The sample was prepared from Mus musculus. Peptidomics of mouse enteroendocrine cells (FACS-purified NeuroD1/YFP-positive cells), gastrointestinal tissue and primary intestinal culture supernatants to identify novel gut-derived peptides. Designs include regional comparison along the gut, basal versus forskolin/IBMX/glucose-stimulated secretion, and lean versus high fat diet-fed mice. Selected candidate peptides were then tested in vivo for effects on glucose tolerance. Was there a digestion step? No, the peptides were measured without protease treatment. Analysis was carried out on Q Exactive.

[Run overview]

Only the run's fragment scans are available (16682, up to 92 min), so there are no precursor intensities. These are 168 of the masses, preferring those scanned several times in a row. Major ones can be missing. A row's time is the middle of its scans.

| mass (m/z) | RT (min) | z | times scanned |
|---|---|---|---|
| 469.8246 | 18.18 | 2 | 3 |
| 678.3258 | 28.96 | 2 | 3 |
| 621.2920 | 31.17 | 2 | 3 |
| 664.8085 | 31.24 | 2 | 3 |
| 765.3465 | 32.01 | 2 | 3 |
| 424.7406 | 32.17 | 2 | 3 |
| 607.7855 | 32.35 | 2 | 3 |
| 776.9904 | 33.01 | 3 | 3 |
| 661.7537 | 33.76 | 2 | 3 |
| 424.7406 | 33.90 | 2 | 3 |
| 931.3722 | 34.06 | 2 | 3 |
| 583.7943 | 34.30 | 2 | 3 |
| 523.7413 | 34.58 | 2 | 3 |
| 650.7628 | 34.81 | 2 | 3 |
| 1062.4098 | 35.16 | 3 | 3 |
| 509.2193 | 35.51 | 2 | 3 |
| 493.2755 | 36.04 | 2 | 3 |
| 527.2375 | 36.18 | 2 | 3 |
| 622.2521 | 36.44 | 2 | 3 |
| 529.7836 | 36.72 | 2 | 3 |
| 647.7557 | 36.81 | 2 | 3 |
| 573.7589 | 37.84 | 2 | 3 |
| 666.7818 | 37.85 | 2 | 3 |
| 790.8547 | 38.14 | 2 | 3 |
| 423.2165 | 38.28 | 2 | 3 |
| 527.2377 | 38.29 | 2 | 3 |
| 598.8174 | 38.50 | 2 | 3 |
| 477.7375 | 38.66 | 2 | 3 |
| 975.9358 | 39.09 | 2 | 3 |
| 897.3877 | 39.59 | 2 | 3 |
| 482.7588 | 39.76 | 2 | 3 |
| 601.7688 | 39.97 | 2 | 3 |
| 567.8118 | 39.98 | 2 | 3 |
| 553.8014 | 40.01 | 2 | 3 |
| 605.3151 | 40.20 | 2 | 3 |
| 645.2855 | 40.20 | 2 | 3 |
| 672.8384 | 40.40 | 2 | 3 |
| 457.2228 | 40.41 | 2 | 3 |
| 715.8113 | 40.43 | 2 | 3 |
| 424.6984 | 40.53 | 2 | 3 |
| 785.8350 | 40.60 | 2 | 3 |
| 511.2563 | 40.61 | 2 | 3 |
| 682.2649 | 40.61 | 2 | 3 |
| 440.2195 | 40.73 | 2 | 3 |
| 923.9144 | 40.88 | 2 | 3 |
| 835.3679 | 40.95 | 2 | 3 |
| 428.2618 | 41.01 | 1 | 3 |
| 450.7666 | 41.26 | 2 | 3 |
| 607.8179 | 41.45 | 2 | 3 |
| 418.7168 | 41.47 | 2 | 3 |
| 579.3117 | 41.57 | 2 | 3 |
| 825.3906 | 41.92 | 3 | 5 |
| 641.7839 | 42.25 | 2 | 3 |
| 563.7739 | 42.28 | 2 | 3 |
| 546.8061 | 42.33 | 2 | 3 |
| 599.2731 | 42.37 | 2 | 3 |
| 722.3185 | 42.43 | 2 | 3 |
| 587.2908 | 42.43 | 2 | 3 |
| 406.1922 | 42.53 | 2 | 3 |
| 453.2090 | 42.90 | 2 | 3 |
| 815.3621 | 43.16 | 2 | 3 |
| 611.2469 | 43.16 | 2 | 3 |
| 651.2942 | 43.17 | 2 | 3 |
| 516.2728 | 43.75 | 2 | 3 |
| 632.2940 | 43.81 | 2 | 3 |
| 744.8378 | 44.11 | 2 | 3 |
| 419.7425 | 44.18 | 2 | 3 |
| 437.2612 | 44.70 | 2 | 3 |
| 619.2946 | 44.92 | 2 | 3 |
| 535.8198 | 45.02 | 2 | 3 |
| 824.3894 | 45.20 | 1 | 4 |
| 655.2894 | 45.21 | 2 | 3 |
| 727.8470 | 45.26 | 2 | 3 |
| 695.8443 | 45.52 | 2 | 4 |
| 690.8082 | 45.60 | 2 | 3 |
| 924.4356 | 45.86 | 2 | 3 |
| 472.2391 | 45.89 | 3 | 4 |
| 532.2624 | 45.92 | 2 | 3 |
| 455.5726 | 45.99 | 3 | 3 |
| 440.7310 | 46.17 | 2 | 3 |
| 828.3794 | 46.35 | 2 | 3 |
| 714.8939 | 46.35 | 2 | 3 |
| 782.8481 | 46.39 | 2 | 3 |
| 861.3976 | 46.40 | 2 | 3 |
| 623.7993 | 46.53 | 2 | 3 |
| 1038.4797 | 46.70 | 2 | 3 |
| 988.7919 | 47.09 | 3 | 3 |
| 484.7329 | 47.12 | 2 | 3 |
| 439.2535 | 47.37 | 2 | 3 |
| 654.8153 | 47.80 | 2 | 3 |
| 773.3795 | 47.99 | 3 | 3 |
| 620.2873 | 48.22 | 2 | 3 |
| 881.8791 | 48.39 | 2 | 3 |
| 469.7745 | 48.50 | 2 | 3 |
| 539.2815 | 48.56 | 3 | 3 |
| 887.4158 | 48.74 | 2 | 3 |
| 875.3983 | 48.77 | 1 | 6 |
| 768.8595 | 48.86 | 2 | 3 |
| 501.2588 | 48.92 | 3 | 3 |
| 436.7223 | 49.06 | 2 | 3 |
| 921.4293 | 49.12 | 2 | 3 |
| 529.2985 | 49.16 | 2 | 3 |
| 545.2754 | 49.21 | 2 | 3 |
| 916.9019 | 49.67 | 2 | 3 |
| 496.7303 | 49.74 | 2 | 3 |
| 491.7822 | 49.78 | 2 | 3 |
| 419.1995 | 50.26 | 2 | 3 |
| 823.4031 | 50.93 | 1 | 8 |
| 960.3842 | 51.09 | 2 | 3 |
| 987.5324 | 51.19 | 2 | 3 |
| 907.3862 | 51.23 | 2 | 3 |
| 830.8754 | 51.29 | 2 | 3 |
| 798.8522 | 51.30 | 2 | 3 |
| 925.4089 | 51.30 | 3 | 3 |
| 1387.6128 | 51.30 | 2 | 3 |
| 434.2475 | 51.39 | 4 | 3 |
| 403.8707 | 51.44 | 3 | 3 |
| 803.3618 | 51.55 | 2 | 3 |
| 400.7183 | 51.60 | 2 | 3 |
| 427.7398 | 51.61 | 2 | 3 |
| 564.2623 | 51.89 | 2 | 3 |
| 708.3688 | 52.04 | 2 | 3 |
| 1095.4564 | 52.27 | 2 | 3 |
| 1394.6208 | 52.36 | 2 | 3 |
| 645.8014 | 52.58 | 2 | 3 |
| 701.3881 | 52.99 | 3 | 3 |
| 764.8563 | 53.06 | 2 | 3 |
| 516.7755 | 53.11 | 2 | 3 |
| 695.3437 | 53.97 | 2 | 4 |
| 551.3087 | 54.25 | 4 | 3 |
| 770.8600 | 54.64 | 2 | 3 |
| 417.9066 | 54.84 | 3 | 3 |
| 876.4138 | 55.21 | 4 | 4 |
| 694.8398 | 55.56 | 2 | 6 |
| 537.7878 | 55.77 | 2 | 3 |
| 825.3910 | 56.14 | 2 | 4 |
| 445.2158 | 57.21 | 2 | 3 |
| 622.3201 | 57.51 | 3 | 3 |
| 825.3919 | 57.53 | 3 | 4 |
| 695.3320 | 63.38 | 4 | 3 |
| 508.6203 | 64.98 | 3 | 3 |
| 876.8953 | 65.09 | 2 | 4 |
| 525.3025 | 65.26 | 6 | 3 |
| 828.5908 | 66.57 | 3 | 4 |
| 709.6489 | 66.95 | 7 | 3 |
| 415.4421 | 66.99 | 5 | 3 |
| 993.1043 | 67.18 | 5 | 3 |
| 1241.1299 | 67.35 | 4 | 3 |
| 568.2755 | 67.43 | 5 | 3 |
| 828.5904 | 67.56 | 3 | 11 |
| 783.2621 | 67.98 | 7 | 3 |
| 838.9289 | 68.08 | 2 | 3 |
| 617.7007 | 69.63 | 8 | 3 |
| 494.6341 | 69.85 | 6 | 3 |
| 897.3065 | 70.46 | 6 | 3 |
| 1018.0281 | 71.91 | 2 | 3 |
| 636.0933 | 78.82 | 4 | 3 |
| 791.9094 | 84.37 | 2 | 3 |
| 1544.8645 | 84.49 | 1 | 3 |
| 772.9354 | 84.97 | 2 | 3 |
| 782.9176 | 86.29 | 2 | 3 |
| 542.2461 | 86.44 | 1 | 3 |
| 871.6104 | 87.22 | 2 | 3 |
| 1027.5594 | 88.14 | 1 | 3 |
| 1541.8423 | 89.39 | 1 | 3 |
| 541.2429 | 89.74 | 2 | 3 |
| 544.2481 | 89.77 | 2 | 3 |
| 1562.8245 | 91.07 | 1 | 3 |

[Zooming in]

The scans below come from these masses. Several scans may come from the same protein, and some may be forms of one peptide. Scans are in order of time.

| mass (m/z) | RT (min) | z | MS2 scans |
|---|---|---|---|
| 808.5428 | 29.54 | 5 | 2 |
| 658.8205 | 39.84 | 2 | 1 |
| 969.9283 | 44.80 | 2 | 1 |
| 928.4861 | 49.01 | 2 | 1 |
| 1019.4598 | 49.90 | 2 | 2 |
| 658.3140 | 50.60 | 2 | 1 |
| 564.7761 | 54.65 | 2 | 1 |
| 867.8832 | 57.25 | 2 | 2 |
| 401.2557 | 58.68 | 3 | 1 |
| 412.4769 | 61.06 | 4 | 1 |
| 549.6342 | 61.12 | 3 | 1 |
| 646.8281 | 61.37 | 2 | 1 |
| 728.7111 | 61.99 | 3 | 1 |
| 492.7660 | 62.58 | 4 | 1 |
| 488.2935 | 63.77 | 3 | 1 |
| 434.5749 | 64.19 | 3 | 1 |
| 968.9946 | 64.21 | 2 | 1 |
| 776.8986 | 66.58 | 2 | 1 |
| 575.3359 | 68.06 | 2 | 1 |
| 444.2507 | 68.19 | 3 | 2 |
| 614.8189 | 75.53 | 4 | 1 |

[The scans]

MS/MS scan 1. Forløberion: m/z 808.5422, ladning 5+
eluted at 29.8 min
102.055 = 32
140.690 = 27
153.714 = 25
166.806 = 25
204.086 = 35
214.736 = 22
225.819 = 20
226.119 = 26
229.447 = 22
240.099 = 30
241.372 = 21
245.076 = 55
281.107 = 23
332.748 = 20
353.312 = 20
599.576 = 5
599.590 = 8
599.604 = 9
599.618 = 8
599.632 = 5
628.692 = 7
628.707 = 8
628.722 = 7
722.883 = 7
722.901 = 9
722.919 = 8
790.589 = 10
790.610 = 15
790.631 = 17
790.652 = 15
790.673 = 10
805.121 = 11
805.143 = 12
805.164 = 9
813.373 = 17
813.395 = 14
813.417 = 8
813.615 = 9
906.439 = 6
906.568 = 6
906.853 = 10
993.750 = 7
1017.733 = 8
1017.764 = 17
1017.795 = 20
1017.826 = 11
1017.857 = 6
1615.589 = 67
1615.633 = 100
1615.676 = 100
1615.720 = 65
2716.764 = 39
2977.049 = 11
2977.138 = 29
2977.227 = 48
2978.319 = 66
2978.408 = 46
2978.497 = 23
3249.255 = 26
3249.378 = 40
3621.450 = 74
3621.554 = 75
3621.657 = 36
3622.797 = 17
Matched peaks: -
Best match: unknown

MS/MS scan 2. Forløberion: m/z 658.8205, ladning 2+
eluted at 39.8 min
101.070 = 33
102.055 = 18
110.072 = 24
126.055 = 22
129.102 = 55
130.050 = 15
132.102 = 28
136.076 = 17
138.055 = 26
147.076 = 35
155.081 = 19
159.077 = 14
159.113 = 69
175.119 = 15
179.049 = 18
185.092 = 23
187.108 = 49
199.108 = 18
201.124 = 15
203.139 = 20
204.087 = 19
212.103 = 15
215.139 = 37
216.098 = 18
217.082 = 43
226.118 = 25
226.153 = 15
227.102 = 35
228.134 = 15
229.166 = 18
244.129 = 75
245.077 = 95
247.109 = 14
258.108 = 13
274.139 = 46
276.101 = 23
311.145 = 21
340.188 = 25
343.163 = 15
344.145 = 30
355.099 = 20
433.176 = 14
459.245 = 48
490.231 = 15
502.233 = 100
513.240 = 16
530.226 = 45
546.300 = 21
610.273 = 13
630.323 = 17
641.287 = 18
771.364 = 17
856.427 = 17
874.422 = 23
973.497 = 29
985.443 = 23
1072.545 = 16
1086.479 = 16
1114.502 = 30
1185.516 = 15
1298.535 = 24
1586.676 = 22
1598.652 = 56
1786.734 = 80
Matched peaks:
y1 132.102
y2 203.139
y7 874.422
y8 973.497
y9 1072.545
b2 245.077
b3 344.145
b7 856.427
b8 985.443
b9 1114.502
b10 1185.516
a2 217.082
immonium Q 101.070
immonium E 102.055
Best match: DEVVQREEEAI
Conf.: high, 99%
From: Endoplasmin (Hsp90b1, P08113)

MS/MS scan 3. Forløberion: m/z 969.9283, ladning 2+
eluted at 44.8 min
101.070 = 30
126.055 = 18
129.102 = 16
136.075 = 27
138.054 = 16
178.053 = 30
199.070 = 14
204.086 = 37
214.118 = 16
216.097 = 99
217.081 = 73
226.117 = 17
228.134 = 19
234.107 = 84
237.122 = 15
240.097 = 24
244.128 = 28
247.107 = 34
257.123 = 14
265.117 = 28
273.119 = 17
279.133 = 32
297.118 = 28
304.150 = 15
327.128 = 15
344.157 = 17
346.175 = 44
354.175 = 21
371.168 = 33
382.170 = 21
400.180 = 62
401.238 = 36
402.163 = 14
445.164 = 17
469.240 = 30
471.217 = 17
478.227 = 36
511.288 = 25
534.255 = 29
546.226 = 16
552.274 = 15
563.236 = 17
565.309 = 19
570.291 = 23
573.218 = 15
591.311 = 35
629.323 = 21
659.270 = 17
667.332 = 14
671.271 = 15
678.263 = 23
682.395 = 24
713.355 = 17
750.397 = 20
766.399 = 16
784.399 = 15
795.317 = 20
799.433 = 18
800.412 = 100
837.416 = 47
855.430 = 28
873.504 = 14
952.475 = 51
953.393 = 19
Matched peaks:
y2 234.107
y6 563.236
y7 678.263
b2 265.117
b4 478.227
b5 591.311
y2-H2O 216.097
y2-NH3 217.081
y3-H2O 344.157
y4-NH3 402.163
b2-H2O 247.107
b3-H2O 346.175
a2 237.122
SGQ internal 273.119
immonium Q 101.070
immonium Y 136.075
Best match: YTVNINGNDGNVDGSGQQS
Conf.: fairly high, 90%
From: Gastrokine-1 (Gkn1, Q9CR36)

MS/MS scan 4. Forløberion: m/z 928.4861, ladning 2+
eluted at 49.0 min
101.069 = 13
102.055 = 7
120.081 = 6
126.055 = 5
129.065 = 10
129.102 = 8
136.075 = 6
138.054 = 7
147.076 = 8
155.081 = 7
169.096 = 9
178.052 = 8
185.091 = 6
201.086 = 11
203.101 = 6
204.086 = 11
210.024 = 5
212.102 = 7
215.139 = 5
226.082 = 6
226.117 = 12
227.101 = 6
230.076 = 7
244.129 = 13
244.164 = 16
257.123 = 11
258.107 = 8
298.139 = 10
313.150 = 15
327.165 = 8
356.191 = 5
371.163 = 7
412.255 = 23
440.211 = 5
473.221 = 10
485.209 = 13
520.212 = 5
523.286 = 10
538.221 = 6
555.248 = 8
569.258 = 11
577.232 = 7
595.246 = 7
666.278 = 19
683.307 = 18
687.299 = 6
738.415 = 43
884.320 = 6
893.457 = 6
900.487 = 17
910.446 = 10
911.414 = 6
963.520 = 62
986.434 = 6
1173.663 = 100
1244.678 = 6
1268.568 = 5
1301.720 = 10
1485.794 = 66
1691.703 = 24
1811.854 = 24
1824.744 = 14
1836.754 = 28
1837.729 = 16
Matched peaks:
y2 244.164
y4 412.255
y7 738.415
y9 963.520
y11 1173.663
y12 1244.678
y13 1301.720
y15 1485.794
b2 129.065
b3 257.123
b4 371.163
b6 555.248
b8 683.307
b10 893.457
y1-H2O 129.102
y5-NH3 523.286
b6-NH3 538.221
b7-NH3 595.246
b8-NH3 666.278
a2 101.069
AP internal 169.096
PS internal 185.091
NP internal 212.102
PQ internal 226.117
PSGA internal 313.150
QPT internal 327.165
Best match: GAQNPSGAPLPQPTQPAPK
Conf.: high, 99%
From: Ubiquitin-conjugating enzyme E2 J1 (Ube2j1, Q9JJZ4)

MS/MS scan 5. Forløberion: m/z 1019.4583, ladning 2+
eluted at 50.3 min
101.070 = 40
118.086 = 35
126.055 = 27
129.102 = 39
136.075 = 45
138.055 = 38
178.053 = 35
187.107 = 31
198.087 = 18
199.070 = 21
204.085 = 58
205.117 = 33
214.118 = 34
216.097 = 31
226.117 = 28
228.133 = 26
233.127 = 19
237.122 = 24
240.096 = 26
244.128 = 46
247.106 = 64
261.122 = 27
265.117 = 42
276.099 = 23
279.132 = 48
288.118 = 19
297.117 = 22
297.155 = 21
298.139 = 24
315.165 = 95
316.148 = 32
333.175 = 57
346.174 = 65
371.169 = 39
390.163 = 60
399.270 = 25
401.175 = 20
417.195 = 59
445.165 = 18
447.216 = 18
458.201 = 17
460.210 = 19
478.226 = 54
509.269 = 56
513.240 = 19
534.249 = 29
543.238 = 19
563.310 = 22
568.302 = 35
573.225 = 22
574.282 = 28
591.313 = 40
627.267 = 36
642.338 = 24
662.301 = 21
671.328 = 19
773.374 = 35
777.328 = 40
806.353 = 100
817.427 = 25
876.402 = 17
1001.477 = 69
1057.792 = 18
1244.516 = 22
Relative to scan 3, the neutral mass is about 99.06 Da heavier. Shared peaks include scan 3's b2, b4 and b5. Shifted by that mass: that scan's y2 to 333.175 (y3 here), y6 to 662.301 (y7 here), y7 to 777.328 (y8 here).
Matched peaks:
y1 118.086
y2 205.117
y3 333.175
y7 662.301
y8 777.328
y9 876.402
b2 265.117
b4 478.226
b5 591.313
y2-H2O 187.107
y3-H2O 315.165
y3-NH3 316.148
b2-H2O 247.106
b3-H2O 346.174
b4-H2O 460.210
b5-NH3 574.282
a2 237.122
SGQQ internal 401.175
immonium Q 101.070
immonium Y 136.075
Best match: YTVNINGNDGNVDGSGQQSV
Conf.: fairly high, 90%
From: Gastrokine-1 (Gkn1, Q9CR36)

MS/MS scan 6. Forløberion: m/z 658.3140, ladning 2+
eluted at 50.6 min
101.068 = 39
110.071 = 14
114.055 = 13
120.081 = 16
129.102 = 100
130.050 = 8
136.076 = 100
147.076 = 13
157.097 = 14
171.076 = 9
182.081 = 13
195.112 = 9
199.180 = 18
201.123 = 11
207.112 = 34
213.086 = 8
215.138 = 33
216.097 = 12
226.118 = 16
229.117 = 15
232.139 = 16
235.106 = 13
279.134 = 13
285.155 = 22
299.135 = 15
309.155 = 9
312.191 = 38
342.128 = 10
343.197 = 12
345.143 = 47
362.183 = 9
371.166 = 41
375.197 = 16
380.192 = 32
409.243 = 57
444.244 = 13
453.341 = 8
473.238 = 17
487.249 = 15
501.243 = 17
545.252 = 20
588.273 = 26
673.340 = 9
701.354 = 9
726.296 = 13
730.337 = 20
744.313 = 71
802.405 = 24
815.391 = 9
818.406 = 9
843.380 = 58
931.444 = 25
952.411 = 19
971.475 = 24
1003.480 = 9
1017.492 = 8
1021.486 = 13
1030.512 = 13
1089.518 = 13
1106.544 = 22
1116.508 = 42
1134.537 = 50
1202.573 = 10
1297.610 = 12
Matched peaks:
y1 182.081
y2 345.143
y3 473.238
y8 1017.492
y10 1202.573
b1 114.055
b2 171.076
b3 299.135
b7 744.313
b8 843.380
b9 971.475
b10 1134.537
b7-H2O 726.296
a8 815.391
a10 1106.544
KDV internal 343.197
immonium Y 136.076
Best match: (ac)-AGQSDKDVKYY
Conf.: high, 99%
From: Cytochrome b5 (Cyb5a, P56395)

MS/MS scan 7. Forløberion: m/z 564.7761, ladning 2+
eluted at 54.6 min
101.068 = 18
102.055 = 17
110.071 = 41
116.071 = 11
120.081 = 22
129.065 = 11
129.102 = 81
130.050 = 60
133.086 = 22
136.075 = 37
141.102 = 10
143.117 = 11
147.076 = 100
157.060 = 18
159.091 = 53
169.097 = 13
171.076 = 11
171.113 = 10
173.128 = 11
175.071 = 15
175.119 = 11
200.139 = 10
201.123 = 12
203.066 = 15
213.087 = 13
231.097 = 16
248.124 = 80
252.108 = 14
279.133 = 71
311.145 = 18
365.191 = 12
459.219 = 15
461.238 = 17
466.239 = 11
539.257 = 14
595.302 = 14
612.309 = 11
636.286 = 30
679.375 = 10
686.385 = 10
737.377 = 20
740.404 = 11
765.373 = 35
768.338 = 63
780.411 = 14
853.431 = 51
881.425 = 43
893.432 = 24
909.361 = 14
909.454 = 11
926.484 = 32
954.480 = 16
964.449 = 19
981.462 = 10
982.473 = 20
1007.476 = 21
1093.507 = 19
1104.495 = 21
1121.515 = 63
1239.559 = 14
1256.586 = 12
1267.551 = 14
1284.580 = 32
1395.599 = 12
Matched peaks:
y1 147.076
y2 248.124
y5 612.309
y6 740.404
y7 926.484
b2 203.066
b6 768.338
b7 881.425
b8 982.473
y1-H2O 129.065
y1-NH3 130.050
y2-NH3 231.097
y7-NH3 909.454
b5-H2O 636.286
a2 175.071
a7 853.431
a8 954.480
HNI internal 365.191
HNIT internal 466.239
immonium H 110.071
immonium W 159.091
Best match: SDWKHNITQ
Conf.: high, 99%
From: Gastric inhibitory polypeptide (Gip, P48756)

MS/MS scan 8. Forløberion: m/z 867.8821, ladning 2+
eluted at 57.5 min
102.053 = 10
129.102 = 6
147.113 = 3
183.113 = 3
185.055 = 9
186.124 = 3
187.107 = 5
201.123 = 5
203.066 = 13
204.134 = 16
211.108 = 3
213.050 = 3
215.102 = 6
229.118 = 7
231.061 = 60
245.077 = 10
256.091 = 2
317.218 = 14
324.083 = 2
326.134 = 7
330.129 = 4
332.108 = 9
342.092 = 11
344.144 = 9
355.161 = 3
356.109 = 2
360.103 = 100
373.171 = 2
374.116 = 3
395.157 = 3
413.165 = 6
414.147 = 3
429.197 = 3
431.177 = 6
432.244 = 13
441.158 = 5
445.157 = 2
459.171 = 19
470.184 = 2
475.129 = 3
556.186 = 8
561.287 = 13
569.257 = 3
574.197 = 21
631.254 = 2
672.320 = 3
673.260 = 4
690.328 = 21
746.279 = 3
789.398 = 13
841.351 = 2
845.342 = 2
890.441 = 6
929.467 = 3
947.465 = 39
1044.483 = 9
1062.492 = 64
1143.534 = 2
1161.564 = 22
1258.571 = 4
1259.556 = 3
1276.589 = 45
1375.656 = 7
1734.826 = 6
Matched peaks:
y1 147.113
y2 204.134
y3 317.218
y4 432.244
y5 561.287
y6 690.328
y7 789.398
y8 890.441
y9 947.465
y10 1062.492
y11 1161.564
y12 1276.589
y13 1375.656
b2 231.061
b3 360.103
b4 459.171
b5 574.197
b6 673.260
y1-H2O 129.102
y2-H2O 186.124
y2-NH3 187.107
y6-H2O 672.320
y10-H2O 1044.483
y12-H2O 1258.571
y12-NH3 1259.556
b2-H2O 213.050
b3-H2O 342.092
b4-H2O 441.158
b5-H2O 556.186
a2 203.066
a3 332.108
a4 431.177
TV-H2O internal 183.113
TV internal 201.123
EV-H2O internal 211.108
VD internal 215.102
EV internal 229.118
DE internal 245.077
DEV-H2O internal 326.134
DVD internal 330.129
DEV internal 344.144
EED-H2O internal 356.109
VDGT internal 373.171
EED internal 374.116
VDVD internal 429.197
immonium E 102.053
Best match: DDEVDVDGTVEEDLGK
Conf.: high, 99%
From: Endoplasmin (Hsp90b1, P08113)

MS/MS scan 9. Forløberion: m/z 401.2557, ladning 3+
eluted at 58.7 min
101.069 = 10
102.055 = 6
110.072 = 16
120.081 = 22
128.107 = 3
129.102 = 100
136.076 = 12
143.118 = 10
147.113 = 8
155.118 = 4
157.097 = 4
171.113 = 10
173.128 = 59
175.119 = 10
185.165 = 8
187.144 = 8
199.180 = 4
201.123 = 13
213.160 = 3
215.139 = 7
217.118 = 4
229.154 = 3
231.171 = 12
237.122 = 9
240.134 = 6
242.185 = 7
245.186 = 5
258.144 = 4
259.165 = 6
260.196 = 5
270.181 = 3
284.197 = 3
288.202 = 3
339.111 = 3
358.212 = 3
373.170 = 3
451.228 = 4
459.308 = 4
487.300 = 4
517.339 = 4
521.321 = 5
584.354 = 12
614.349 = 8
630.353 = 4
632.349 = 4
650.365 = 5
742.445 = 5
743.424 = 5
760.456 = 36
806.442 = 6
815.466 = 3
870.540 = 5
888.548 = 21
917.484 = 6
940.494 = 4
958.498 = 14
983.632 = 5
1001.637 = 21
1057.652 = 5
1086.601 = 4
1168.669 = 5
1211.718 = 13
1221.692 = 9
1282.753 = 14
Matched peaks:
y1 147.113
y2 260.196
y4 517.339
y7 760.456
y8 888.548
y9 1001.637
b2 201.123
y1-H2O 129.102
y2-H2O 242.185
y7-H2O 742.445
y7-NH3 743.424
y8-H2O 870.540
y9-H2O 983.632
a2 173.128
SGVE internal 373.170
immonium E 102.055
Best match: TVIKSGVEKLK
Conf.: high, 99%
From: Mucin-like protein 2 (Mucl2, P02815)

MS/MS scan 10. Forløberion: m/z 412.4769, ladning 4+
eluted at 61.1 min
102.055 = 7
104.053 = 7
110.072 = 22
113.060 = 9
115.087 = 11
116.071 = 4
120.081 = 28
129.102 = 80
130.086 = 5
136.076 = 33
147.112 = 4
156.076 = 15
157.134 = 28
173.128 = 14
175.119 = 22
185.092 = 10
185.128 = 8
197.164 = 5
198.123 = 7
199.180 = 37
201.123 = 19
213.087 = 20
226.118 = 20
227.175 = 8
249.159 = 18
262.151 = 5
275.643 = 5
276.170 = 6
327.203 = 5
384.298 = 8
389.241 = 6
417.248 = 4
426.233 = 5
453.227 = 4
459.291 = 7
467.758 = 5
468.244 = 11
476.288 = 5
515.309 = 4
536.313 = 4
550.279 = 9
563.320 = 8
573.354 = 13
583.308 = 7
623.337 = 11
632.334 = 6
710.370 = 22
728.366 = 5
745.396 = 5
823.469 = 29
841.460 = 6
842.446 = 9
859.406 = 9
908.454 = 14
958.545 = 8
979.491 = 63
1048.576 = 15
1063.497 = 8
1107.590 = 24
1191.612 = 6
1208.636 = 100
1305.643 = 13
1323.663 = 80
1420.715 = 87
Matched peaks:
y1 175.119
y3 417.248
y6 745.396
y7 908.454
y8 979.491
y9 1107.590
y10 1208.636
y11 1323.663
y12 1420.715
b2 227.175
y6-NH3 728.366
y10-NH3 1191.612
y11-H2O 1305.643
a2 199.180
PD-CO internal 185.092
PD internal 213.087
immonium E 102.055
immonium Y 136.076
Best match: LLPDTKAYGDRIER
Conf.: high, 99%
From: Endoplasmin (Hsp90b1, P08113)

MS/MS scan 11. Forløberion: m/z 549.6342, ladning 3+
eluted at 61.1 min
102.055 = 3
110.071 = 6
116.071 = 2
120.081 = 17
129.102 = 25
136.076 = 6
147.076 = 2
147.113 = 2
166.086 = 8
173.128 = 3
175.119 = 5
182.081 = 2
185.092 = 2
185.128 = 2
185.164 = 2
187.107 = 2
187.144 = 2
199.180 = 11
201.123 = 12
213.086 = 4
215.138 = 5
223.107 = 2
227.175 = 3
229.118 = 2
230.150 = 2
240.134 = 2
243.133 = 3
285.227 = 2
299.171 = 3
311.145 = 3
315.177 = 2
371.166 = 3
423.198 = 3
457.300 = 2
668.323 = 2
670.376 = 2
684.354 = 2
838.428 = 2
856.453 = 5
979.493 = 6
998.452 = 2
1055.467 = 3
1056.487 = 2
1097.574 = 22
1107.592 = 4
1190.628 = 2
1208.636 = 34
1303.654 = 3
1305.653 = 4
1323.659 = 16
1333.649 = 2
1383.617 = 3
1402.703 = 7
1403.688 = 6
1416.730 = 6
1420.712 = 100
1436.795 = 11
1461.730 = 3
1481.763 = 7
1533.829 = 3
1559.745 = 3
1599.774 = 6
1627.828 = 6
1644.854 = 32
The same neutral mass as scan 10, at another charge and at about the same time. Recurring here: that scan's b2, y1, y8, y9, y10, y11 and y12.
Matched peaks:
y1 175.119
y8 979.493
y9 1107.592
y10 1208.636
y11 1323.659
y12 1420.712
b2 227.175
y10-H2O 1190.628
y11-H2O 1305.653
y12-H2O 1402.703
y12-NH3 1403.688
a2 199.180
PD-CO internal 185.092
PD internal 213.086
IE-CO internal 215.138
TK internal 230.150
IE internal 243.133
immonium E 102.055
immonium Y 136.076
Best match: LLPDTKAYGDRIER
Conf.: high, 99%
From: Endoplasmin (Hsp90b1, P08113)

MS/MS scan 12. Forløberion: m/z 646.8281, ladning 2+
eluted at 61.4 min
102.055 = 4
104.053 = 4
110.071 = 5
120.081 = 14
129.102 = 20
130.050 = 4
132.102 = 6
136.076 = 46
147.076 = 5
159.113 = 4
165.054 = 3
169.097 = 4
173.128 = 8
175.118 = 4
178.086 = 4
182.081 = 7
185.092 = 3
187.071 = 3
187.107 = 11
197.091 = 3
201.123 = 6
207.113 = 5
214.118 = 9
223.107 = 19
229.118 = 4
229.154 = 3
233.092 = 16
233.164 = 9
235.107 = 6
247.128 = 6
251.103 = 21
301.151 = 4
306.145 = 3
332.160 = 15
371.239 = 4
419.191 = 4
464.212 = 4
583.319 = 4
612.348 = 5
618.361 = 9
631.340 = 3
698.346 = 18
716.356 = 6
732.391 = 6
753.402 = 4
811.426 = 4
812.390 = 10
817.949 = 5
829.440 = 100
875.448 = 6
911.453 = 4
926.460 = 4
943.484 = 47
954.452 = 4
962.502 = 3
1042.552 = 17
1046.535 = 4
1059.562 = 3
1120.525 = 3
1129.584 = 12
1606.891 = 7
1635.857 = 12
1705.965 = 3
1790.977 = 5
Matched peaks:
y1 132.102
y2 247.128
y5 631.340
y6 732.391
y7 829.440
y8 943.484
y9 1042.552
y10 1129.584
b2 251.103
b4 464.212
b9 1046.535
y2-H2O 229.118
y7-H2O 811.426
y8-NH3 926.460
b2-H2O 233.092
b3-H2O 332.160
a2 223.107
SV-CO internal 159.113
SV-H2O internal 169.097
SV internal 187.107
VN internal 214.118
SVN internal 301.151
PTRVE internal 583.319
PTRVED internal 698.346
immonium E 102.055
immonium Y 136.076
Best match: YSVNPTRVEDL
Conf.: high, 99%
From: Gastrokine-1 (Gkn1, Q9CR36)

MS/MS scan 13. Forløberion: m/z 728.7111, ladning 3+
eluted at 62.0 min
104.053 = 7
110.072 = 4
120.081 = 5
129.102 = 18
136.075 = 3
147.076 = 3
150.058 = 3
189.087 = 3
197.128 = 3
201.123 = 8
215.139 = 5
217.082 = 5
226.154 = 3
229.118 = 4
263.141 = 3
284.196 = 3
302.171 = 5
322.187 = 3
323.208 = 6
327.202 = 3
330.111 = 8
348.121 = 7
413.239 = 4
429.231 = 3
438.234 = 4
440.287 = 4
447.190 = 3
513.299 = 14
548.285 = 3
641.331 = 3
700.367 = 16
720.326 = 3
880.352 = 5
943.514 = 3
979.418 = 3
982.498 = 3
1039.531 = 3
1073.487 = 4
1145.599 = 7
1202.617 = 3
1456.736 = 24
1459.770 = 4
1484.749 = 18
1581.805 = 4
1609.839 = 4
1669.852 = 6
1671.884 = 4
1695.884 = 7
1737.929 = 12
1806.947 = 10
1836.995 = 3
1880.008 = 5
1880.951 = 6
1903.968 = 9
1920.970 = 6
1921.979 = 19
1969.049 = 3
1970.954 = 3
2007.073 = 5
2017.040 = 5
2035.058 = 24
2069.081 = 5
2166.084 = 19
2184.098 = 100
Matched peaks:
y1 150.058
y2 263.141
y6 700.367
y10 982.498
y11 1039.531
y16 1609.839
y17 1737.929
y18 1836.995
y20 2069.081
b2 217.082
b3 348.121
b4 447.190
b10 1145.599
b11 1202.617
b15 1484.749
b16 1581.805
b18 1806.947
b19 1921.979
b20 2035.058
b3-H2O 330.111
b12-H2O++ 641.331
b19-H2O 1903.968
b20-H2O 2017.040
a2 189.087
a20 2007.073
precursor 2184.098
PPK internal 323.208
PPKD internal 438.234
immonium M 104.053
Best match: DTMVKEQKGKGPGGAPPKDLM
Conf.: high, 99%
From: Gastrokine-1 (Gkn1, Q9CR36)

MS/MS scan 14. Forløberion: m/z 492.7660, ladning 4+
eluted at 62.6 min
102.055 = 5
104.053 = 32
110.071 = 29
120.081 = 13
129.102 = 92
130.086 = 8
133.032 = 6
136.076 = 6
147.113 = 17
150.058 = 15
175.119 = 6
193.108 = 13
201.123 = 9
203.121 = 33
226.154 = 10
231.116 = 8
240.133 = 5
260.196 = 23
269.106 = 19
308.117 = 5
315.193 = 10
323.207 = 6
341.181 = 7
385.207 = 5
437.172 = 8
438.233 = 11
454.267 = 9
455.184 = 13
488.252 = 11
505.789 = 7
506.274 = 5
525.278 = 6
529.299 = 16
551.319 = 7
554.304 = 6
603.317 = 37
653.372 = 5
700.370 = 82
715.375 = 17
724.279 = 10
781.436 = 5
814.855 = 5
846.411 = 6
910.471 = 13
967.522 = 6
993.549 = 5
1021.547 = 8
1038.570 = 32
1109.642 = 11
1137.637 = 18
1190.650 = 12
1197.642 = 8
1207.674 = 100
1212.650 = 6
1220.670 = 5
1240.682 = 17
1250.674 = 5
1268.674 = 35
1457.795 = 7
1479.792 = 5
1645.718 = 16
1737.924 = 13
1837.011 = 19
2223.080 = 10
Against scan 13, the neutral mass is about 216.08 Da lighter. Shared peaks include scan 13's y1, y6, y17 and y18. Moved by the same mass: that scan's b4 to 231.116 (b2 here), b15 to 1268.674 (b13 here).
Matched peaks:
y1 150.058
y5 603.317
y6 700.370
y17 1737.924
y18 1837.011
b2 231.116
b4 488.252
b12 1197.642
b13 1268.674
b13-H2O 1250.674
a2 203.121
a13 1240.682
PPK internal 323.207
PKD internal 341.181
PPKD internal 438.233
PKDL internal 454.267
PPKDL internal 551.319
immonium E 102.055
immonium M 104.053
Best match: MVKEQKGKGPGGAPPKDLM
Conf.: fairly high, 90%
From: Gastrokine-1 (Gkn1, Q9CR36)

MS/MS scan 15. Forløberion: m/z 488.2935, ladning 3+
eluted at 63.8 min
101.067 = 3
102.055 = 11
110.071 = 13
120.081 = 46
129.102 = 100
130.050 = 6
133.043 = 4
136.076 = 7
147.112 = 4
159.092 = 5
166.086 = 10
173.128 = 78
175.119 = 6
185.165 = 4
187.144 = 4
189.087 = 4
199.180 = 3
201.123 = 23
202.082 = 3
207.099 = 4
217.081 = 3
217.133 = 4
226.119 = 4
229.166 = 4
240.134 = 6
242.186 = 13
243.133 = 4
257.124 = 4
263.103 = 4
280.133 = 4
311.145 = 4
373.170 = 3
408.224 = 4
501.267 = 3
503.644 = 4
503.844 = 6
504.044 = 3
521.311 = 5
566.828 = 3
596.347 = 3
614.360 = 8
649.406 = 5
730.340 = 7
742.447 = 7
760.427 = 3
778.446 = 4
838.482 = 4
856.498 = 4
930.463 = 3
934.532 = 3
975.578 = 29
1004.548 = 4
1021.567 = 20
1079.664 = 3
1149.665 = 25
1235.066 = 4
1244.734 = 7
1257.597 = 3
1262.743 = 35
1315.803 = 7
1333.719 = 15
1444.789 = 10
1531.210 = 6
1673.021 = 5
Compared with scan 9, the neutral mass is about 261.11 Da heavier. The peaks in common include scan 9's b2. Shifted by that mass: scan 9's y1 to 408.224 (y3 here), y2 to 521.311 (y4 here), y4 to 778.446 (y6 here), y7 to 1021.567 (y9 here), y8 to 1149.665 (y10 here).
Matched peaks:
y1 166.086
y2 280.133
y3 408.224
y4 521.311
y5 649.406
y6 778.446
y8 934.532
y9 1021.567
y10 1149.665
y11 1262.743
b2 201.123
y2-NH3 263.103
y6-H2O 760.427
y9-NH3 1004.548
y10-NH3++ 566.828
y11-H2O 1244.734
a2 173.128
IK internal 242.186
SGVE internal 373.170
immonium E 102.055
immonium F 120.081
Best match: TVIKSGVEKLKNF
Conf.: high, 99%
From: Mucin-like protein 2 (Mucl2, P02815)

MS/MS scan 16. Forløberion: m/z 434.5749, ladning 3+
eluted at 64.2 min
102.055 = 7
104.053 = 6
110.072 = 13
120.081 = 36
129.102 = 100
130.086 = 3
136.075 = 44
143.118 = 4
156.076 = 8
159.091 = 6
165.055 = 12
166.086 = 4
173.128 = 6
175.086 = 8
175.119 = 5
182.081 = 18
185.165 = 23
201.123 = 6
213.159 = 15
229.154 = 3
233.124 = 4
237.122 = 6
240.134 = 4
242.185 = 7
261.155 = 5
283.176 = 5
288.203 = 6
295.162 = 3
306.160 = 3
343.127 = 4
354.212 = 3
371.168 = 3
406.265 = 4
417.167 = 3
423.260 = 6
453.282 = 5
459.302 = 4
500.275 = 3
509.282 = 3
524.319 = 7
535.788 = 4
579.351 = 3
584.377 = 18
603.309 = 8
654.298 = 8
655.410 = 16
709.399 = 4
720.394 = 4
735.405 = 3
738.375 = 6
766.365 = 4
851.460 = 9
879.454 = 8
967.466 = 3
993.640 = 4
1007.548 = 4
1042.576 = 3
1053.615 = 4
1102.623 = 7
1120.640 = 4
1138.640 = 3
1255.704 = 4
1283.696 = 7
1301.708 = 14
Matched peaks:
y1 182.081
y2 295.162
y3 423.260
b6 603.309
b7 766.365
b8 879.454
b9 1007.548
b10 1120.640
b10-H2O 1102.623
a7 738.375
a8 851.460
precursor 1301.708
immonium Y 136.075
Best match: GSKKSDYIKLY
Conf.: high, 99%
From: Endoplasmin (Hsp90b1, P08113)

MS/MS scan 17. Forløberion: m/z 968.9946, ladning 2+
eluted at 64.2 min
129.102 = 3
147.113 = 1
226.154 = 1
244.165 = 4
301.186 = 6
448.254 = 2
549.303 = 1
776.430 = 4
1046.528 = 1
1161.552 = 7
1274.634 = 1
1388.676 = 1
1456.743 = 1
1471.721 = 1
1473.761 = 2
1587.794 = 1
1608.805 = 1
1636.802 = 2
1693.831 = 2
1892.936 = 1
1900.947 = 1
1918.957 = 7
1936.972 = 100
Relative to scan 12, this peptide measures about 644.33 Da heavier. The peaks in common include scan 12's b9. Moved by the same mass: that scan's y1 to 776.430 (y7 here), y7 to 1473.761 (y13 here).
Matched peaks:
y1 147.113
y2 244.165
y3 301.186
y4 448.254
y5 549.303
y7 776.430
y13 1473.761
b9 1046.528
b10 1161.552
b11 1274.634
b12 1388.676
b14 1636.802
y1-H2O 129.102
y2-H2O 226.154
y13-NH3 1456.743
b13-H2O 1471.721
a14 1608.805
precursor 1936.972
Best match: YSVNPTRVEDLNTFGPK
Conf.: high, 99%
From: Gastrokine-1 (Gkn1, Q9CR36)

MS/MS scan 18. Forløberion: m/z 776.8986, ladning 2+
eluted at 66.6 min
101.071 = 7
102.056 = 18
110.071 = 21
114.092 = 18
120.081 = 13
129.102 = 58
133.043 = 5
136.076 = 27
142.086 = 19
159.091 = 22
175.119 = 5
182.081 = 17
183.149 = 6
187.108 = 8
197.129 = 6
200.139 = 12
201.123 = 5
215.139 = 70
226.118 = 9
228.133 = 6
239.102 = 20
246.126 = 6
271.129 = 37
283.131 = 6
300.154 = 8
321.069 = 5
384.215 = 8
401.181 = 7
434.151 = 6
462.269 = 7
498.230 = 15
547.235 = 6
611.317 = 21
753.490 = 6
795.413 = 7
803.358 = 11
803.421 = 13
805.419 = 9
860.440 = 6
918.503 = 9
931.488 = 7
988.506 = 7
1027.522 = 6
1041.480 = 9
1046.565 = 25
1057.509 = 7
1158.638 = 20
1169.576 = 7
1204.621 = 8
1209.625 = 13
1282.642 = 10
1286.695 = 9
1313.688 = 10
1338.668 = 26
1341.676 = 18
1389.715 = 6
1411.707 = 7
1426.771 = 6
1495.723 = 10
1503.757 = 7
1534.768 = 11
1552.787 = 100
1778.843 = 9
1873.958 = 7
Matched peaks:
y1 182.081
y2 239.102
y9 1041.480
y10 1169.576
y12 1411.707
b1 142.086
b2 271.129
b3 384.215
b6 753.490
a1 114.092
precursor 1552.787
IC(cam)C(cam) internal 434.151
IC(cam)C(cam)I internal 547.235
immonium E 102.056
immonium C(cam) 133.043
immonium Y 136.076
Best match: (ac)-VEIKKIC(cam)C(cam)IGAGY
Conf.: high, 99%
From: UDP-glucose 6-dehydrogenase (Ugdh, O70475)

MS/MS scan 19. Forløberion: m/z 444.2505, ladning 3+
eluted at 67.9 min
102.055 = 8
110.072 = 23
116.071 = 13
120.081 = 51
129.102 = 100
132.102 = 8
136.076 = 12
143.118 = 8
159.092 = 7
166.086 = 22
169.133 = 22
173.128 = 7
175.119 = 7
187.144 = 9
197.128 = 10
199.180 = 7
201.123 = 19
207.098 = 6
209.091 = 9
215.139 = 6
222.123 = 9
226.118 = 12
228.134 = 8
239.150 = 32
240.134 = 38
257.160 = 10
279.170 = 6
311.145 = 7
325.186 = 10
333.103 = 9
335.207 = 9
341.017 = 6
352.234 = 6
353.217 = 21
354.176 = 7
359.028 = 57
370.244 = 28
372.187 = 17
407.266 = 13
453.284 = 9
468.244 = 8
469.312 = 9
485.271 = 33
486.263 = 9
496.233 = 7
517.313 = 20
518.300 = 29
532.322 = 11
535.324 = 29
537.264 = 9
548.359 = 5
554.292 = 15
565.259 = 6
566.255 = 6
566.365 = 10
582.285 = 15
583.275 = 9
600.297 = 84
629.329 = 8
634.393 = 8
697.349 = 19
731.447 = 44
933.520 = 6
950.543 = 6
Matched peaks:
y1 166.086
y2 279.170
y3 407.266
y4 535.324
y5 634.393
y6 731.447
b3 372.187
b4 485.271
b5 600.297
b6 697.349
y4-H2O 517.313
y4-NH3 518.300
b2-NH3 226.118
b3-H2O 354.176
b4-NH3 468.244
b5-H2O 582.285
b5-NH3 583.275
PVQ internal 325.186
QKL internal 370.244
PVQK internal 453.284
VQKL internal 469.312
PVQKL internal 566.365
immonium E 102.055
immonium F 120.081
Best match: NKELDPVQKLF
Conf.: high, 99%
From: ATP synthase peripheral stalk subunit F6, mitochondrial (Atp5pf, P97450)

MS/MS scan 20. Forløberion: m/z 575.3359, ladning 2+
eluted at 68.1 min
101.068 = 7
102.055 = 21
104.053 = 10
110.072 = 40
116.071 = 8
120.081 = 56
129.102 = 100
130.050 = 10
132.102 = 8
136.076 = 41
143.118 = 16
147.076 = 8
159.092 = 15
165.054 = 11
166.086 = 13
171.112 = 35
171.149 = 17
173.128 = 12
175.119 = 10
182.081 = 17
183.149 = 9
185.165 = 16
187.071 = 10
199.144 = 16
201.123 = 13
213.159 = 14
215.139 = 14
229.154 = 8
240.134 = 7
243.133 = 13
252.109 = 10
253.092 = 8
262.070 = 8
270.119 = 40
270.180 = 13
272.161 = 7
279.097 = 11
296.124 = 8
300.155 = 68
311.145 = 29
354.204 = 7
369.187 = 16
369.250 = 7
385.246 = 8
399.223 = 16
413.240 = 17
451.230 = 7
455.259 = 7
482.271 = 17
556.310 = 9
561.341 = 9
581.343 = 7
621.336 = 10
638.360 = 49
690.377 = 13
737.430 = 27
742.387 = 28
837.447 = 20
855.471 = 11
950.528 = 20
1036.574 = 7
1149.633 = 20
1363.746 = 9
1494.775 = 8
Matched peaks:
y2 270.119
y3 369.187
y4 482.271
y5 581.343
y6 638.360
y7 737.430
y10 1036.574
b2 171.112
b3 300.155
b4 413.240
y2-H2O 252.109
y2-NH3 253.092
y6-NH3 621.336
a2 143.118
a3 272.161
a4 385.246
LVG internal 270.180
LVGV internal 369.250
GELV internal 399.223
immonium E 102.055
immonium H 110.072
Best match: IGELVGVLVNH
Conf.: high, 99%
From: Unconventional myosin-Id (Myo1d, Q5SYD0)

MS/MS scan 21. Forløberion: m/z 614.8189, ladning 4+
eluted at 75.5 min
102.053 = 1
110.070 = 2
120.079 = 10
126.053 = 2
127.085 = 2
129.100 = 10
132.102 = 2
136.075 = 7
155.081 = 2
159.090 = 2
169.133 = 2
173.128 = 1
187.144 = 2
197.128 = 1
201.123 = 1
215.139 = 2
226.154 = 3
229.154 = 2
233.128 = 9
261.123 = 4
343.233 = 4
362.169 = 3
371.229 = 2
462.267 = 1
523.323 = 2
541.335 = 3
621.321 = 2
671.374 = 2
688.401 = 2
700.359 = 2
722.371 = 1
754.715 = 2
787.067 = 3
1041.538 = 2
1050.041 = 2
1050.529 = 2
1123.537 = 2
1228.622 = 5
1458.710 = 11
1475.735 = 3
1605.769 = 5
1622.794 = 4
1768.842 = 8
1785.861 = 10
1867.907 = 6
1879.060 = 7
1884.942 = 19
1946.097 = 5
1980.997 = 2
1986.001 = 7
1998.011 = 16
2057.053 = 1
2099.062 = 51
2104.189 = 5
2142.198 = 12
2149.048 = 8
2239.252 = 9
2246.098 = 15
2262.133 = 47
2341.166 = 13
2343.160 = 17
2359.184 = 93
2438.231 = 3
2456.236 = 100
Matched peaks:
y1 132.102
y5 621.321
y12 1475.735
y13 1622.794
y14 1785.861
y15 1884.942
y16 1998.011
y17 2099.062
y17++ 1050.041
y17+++ 700.359
y18 2262.133
y18+++ 754.715
y19 2359.184
y19+++ 787.067
b6 671.374
y12-NH3 1458.710
y13-NH3 1605.769
y14-NH3 1768.842
y15-NH3 1867.907
y16-NH3 1980.997
y19-H2O 2341.166
precursor++ 1228.622
precursor 2456.236
PV-CO internal 169.133
TI-CO internal 187.144
PV internal 197.128
TI internal 215.139
PY-CO internal 233.128
PY internal 261.123
PYT internal 362.169
immonium E 102.053
immonium F 120.079
immonium Y 136.075
Best match: PPYTIVYFPVRGRC(cam)EAMRML
Conf.: high, 98%
From: Glutathione S-transferase P 1 (Gstp1, P19157)

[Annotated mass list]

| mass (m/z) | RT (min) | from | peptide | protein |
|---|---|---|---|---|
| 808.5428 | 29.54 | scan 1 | unknown | - |
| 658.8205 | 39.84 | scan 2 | DEVVQREEEAI | Hsp90b1 |
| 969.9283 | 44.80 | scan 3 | YTVNINGNDGNVDGSGQQS | Gkn1 |
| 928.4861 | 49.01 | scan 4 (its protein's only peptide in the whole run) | GAQNPSGAPLPQPTQPAPK | Ube2j1 (rests on one peptide) |
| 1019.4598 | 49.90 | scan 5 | YTVNINGNDGNVDGSGQQSV | Gkn1 |
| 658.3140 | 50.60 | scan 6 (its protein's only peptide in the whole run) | (ac)-AGQSDKDVKYY | Cyb5a (rests on one peptide) |
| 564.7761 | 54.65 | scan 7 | SDWKHNITQ | Gip |
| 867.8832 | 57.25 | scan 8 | DDEVDVDGTVEEDLGK | Hsp90b1 |
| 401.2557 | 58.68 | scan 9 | TVIKSGVEKLK | Mucl2 |
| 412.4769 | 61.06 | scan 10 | LLPDTKAYGDRIER | Hsp90b1 |
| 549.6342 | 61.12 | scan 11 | LLPDTKAYGDRIER | Hsp90b1 |
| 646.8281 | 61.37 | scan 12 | YSVNPTRVEDL | Gkn1 |
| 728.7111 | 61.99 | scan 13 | DTMVKEQKGKGPGGAPPKDLM | Gkn1 |
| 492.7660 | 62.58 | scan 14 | MVKEQKGKGPGGAPPKDLM | Gkn1 |
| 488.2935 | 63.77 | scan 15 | TVIKSGVEKLKNF | Mucl2 |
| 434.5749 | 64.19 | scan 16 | GSKKSDYIKLY | Hsp90b1 |
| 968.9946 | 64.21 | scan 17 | YSVNPTRVEDLNTFGPK | Gkn1 |
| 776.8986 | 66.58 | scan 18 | (ac)-VEIKKIC(cam)C(cam)IGAGY | Ugdh |
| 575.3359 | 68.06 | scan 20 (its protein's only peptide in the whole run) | IGELVGVLVNH | Myo1d (rests on one peptide) |
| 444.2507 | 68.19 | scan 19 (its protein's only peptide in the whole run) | NKELDPVQKLF | Atp5pf (rests on one peptide) |
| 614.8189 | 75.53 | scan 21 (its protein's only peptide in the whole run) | PPYTIVYFPVRGRC(cam)EAMRML | Gstp1 (rests on one peptide) |

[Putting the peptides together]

- Scans 2, 8, 10, 11 and 16: 4 peptides of Endoplasmin (Hsp90b1, P08113). These scans cover residues 22-37, 46-56, 402-412 and 728-741 of its 802 residues.
- Scans 3, 5, 12, 13, 14 and 17: 6 peptides of Gastrokine-1 (Gkn1, Q9CR36). These scans cover residues 21-40 and 98-135 of its 184 residues.
- Scans 9 and 15: 2 peptides of Mucin-like protein 2 (Mucl2, P02815). These scans cover residues 122-134 of its 138 residues.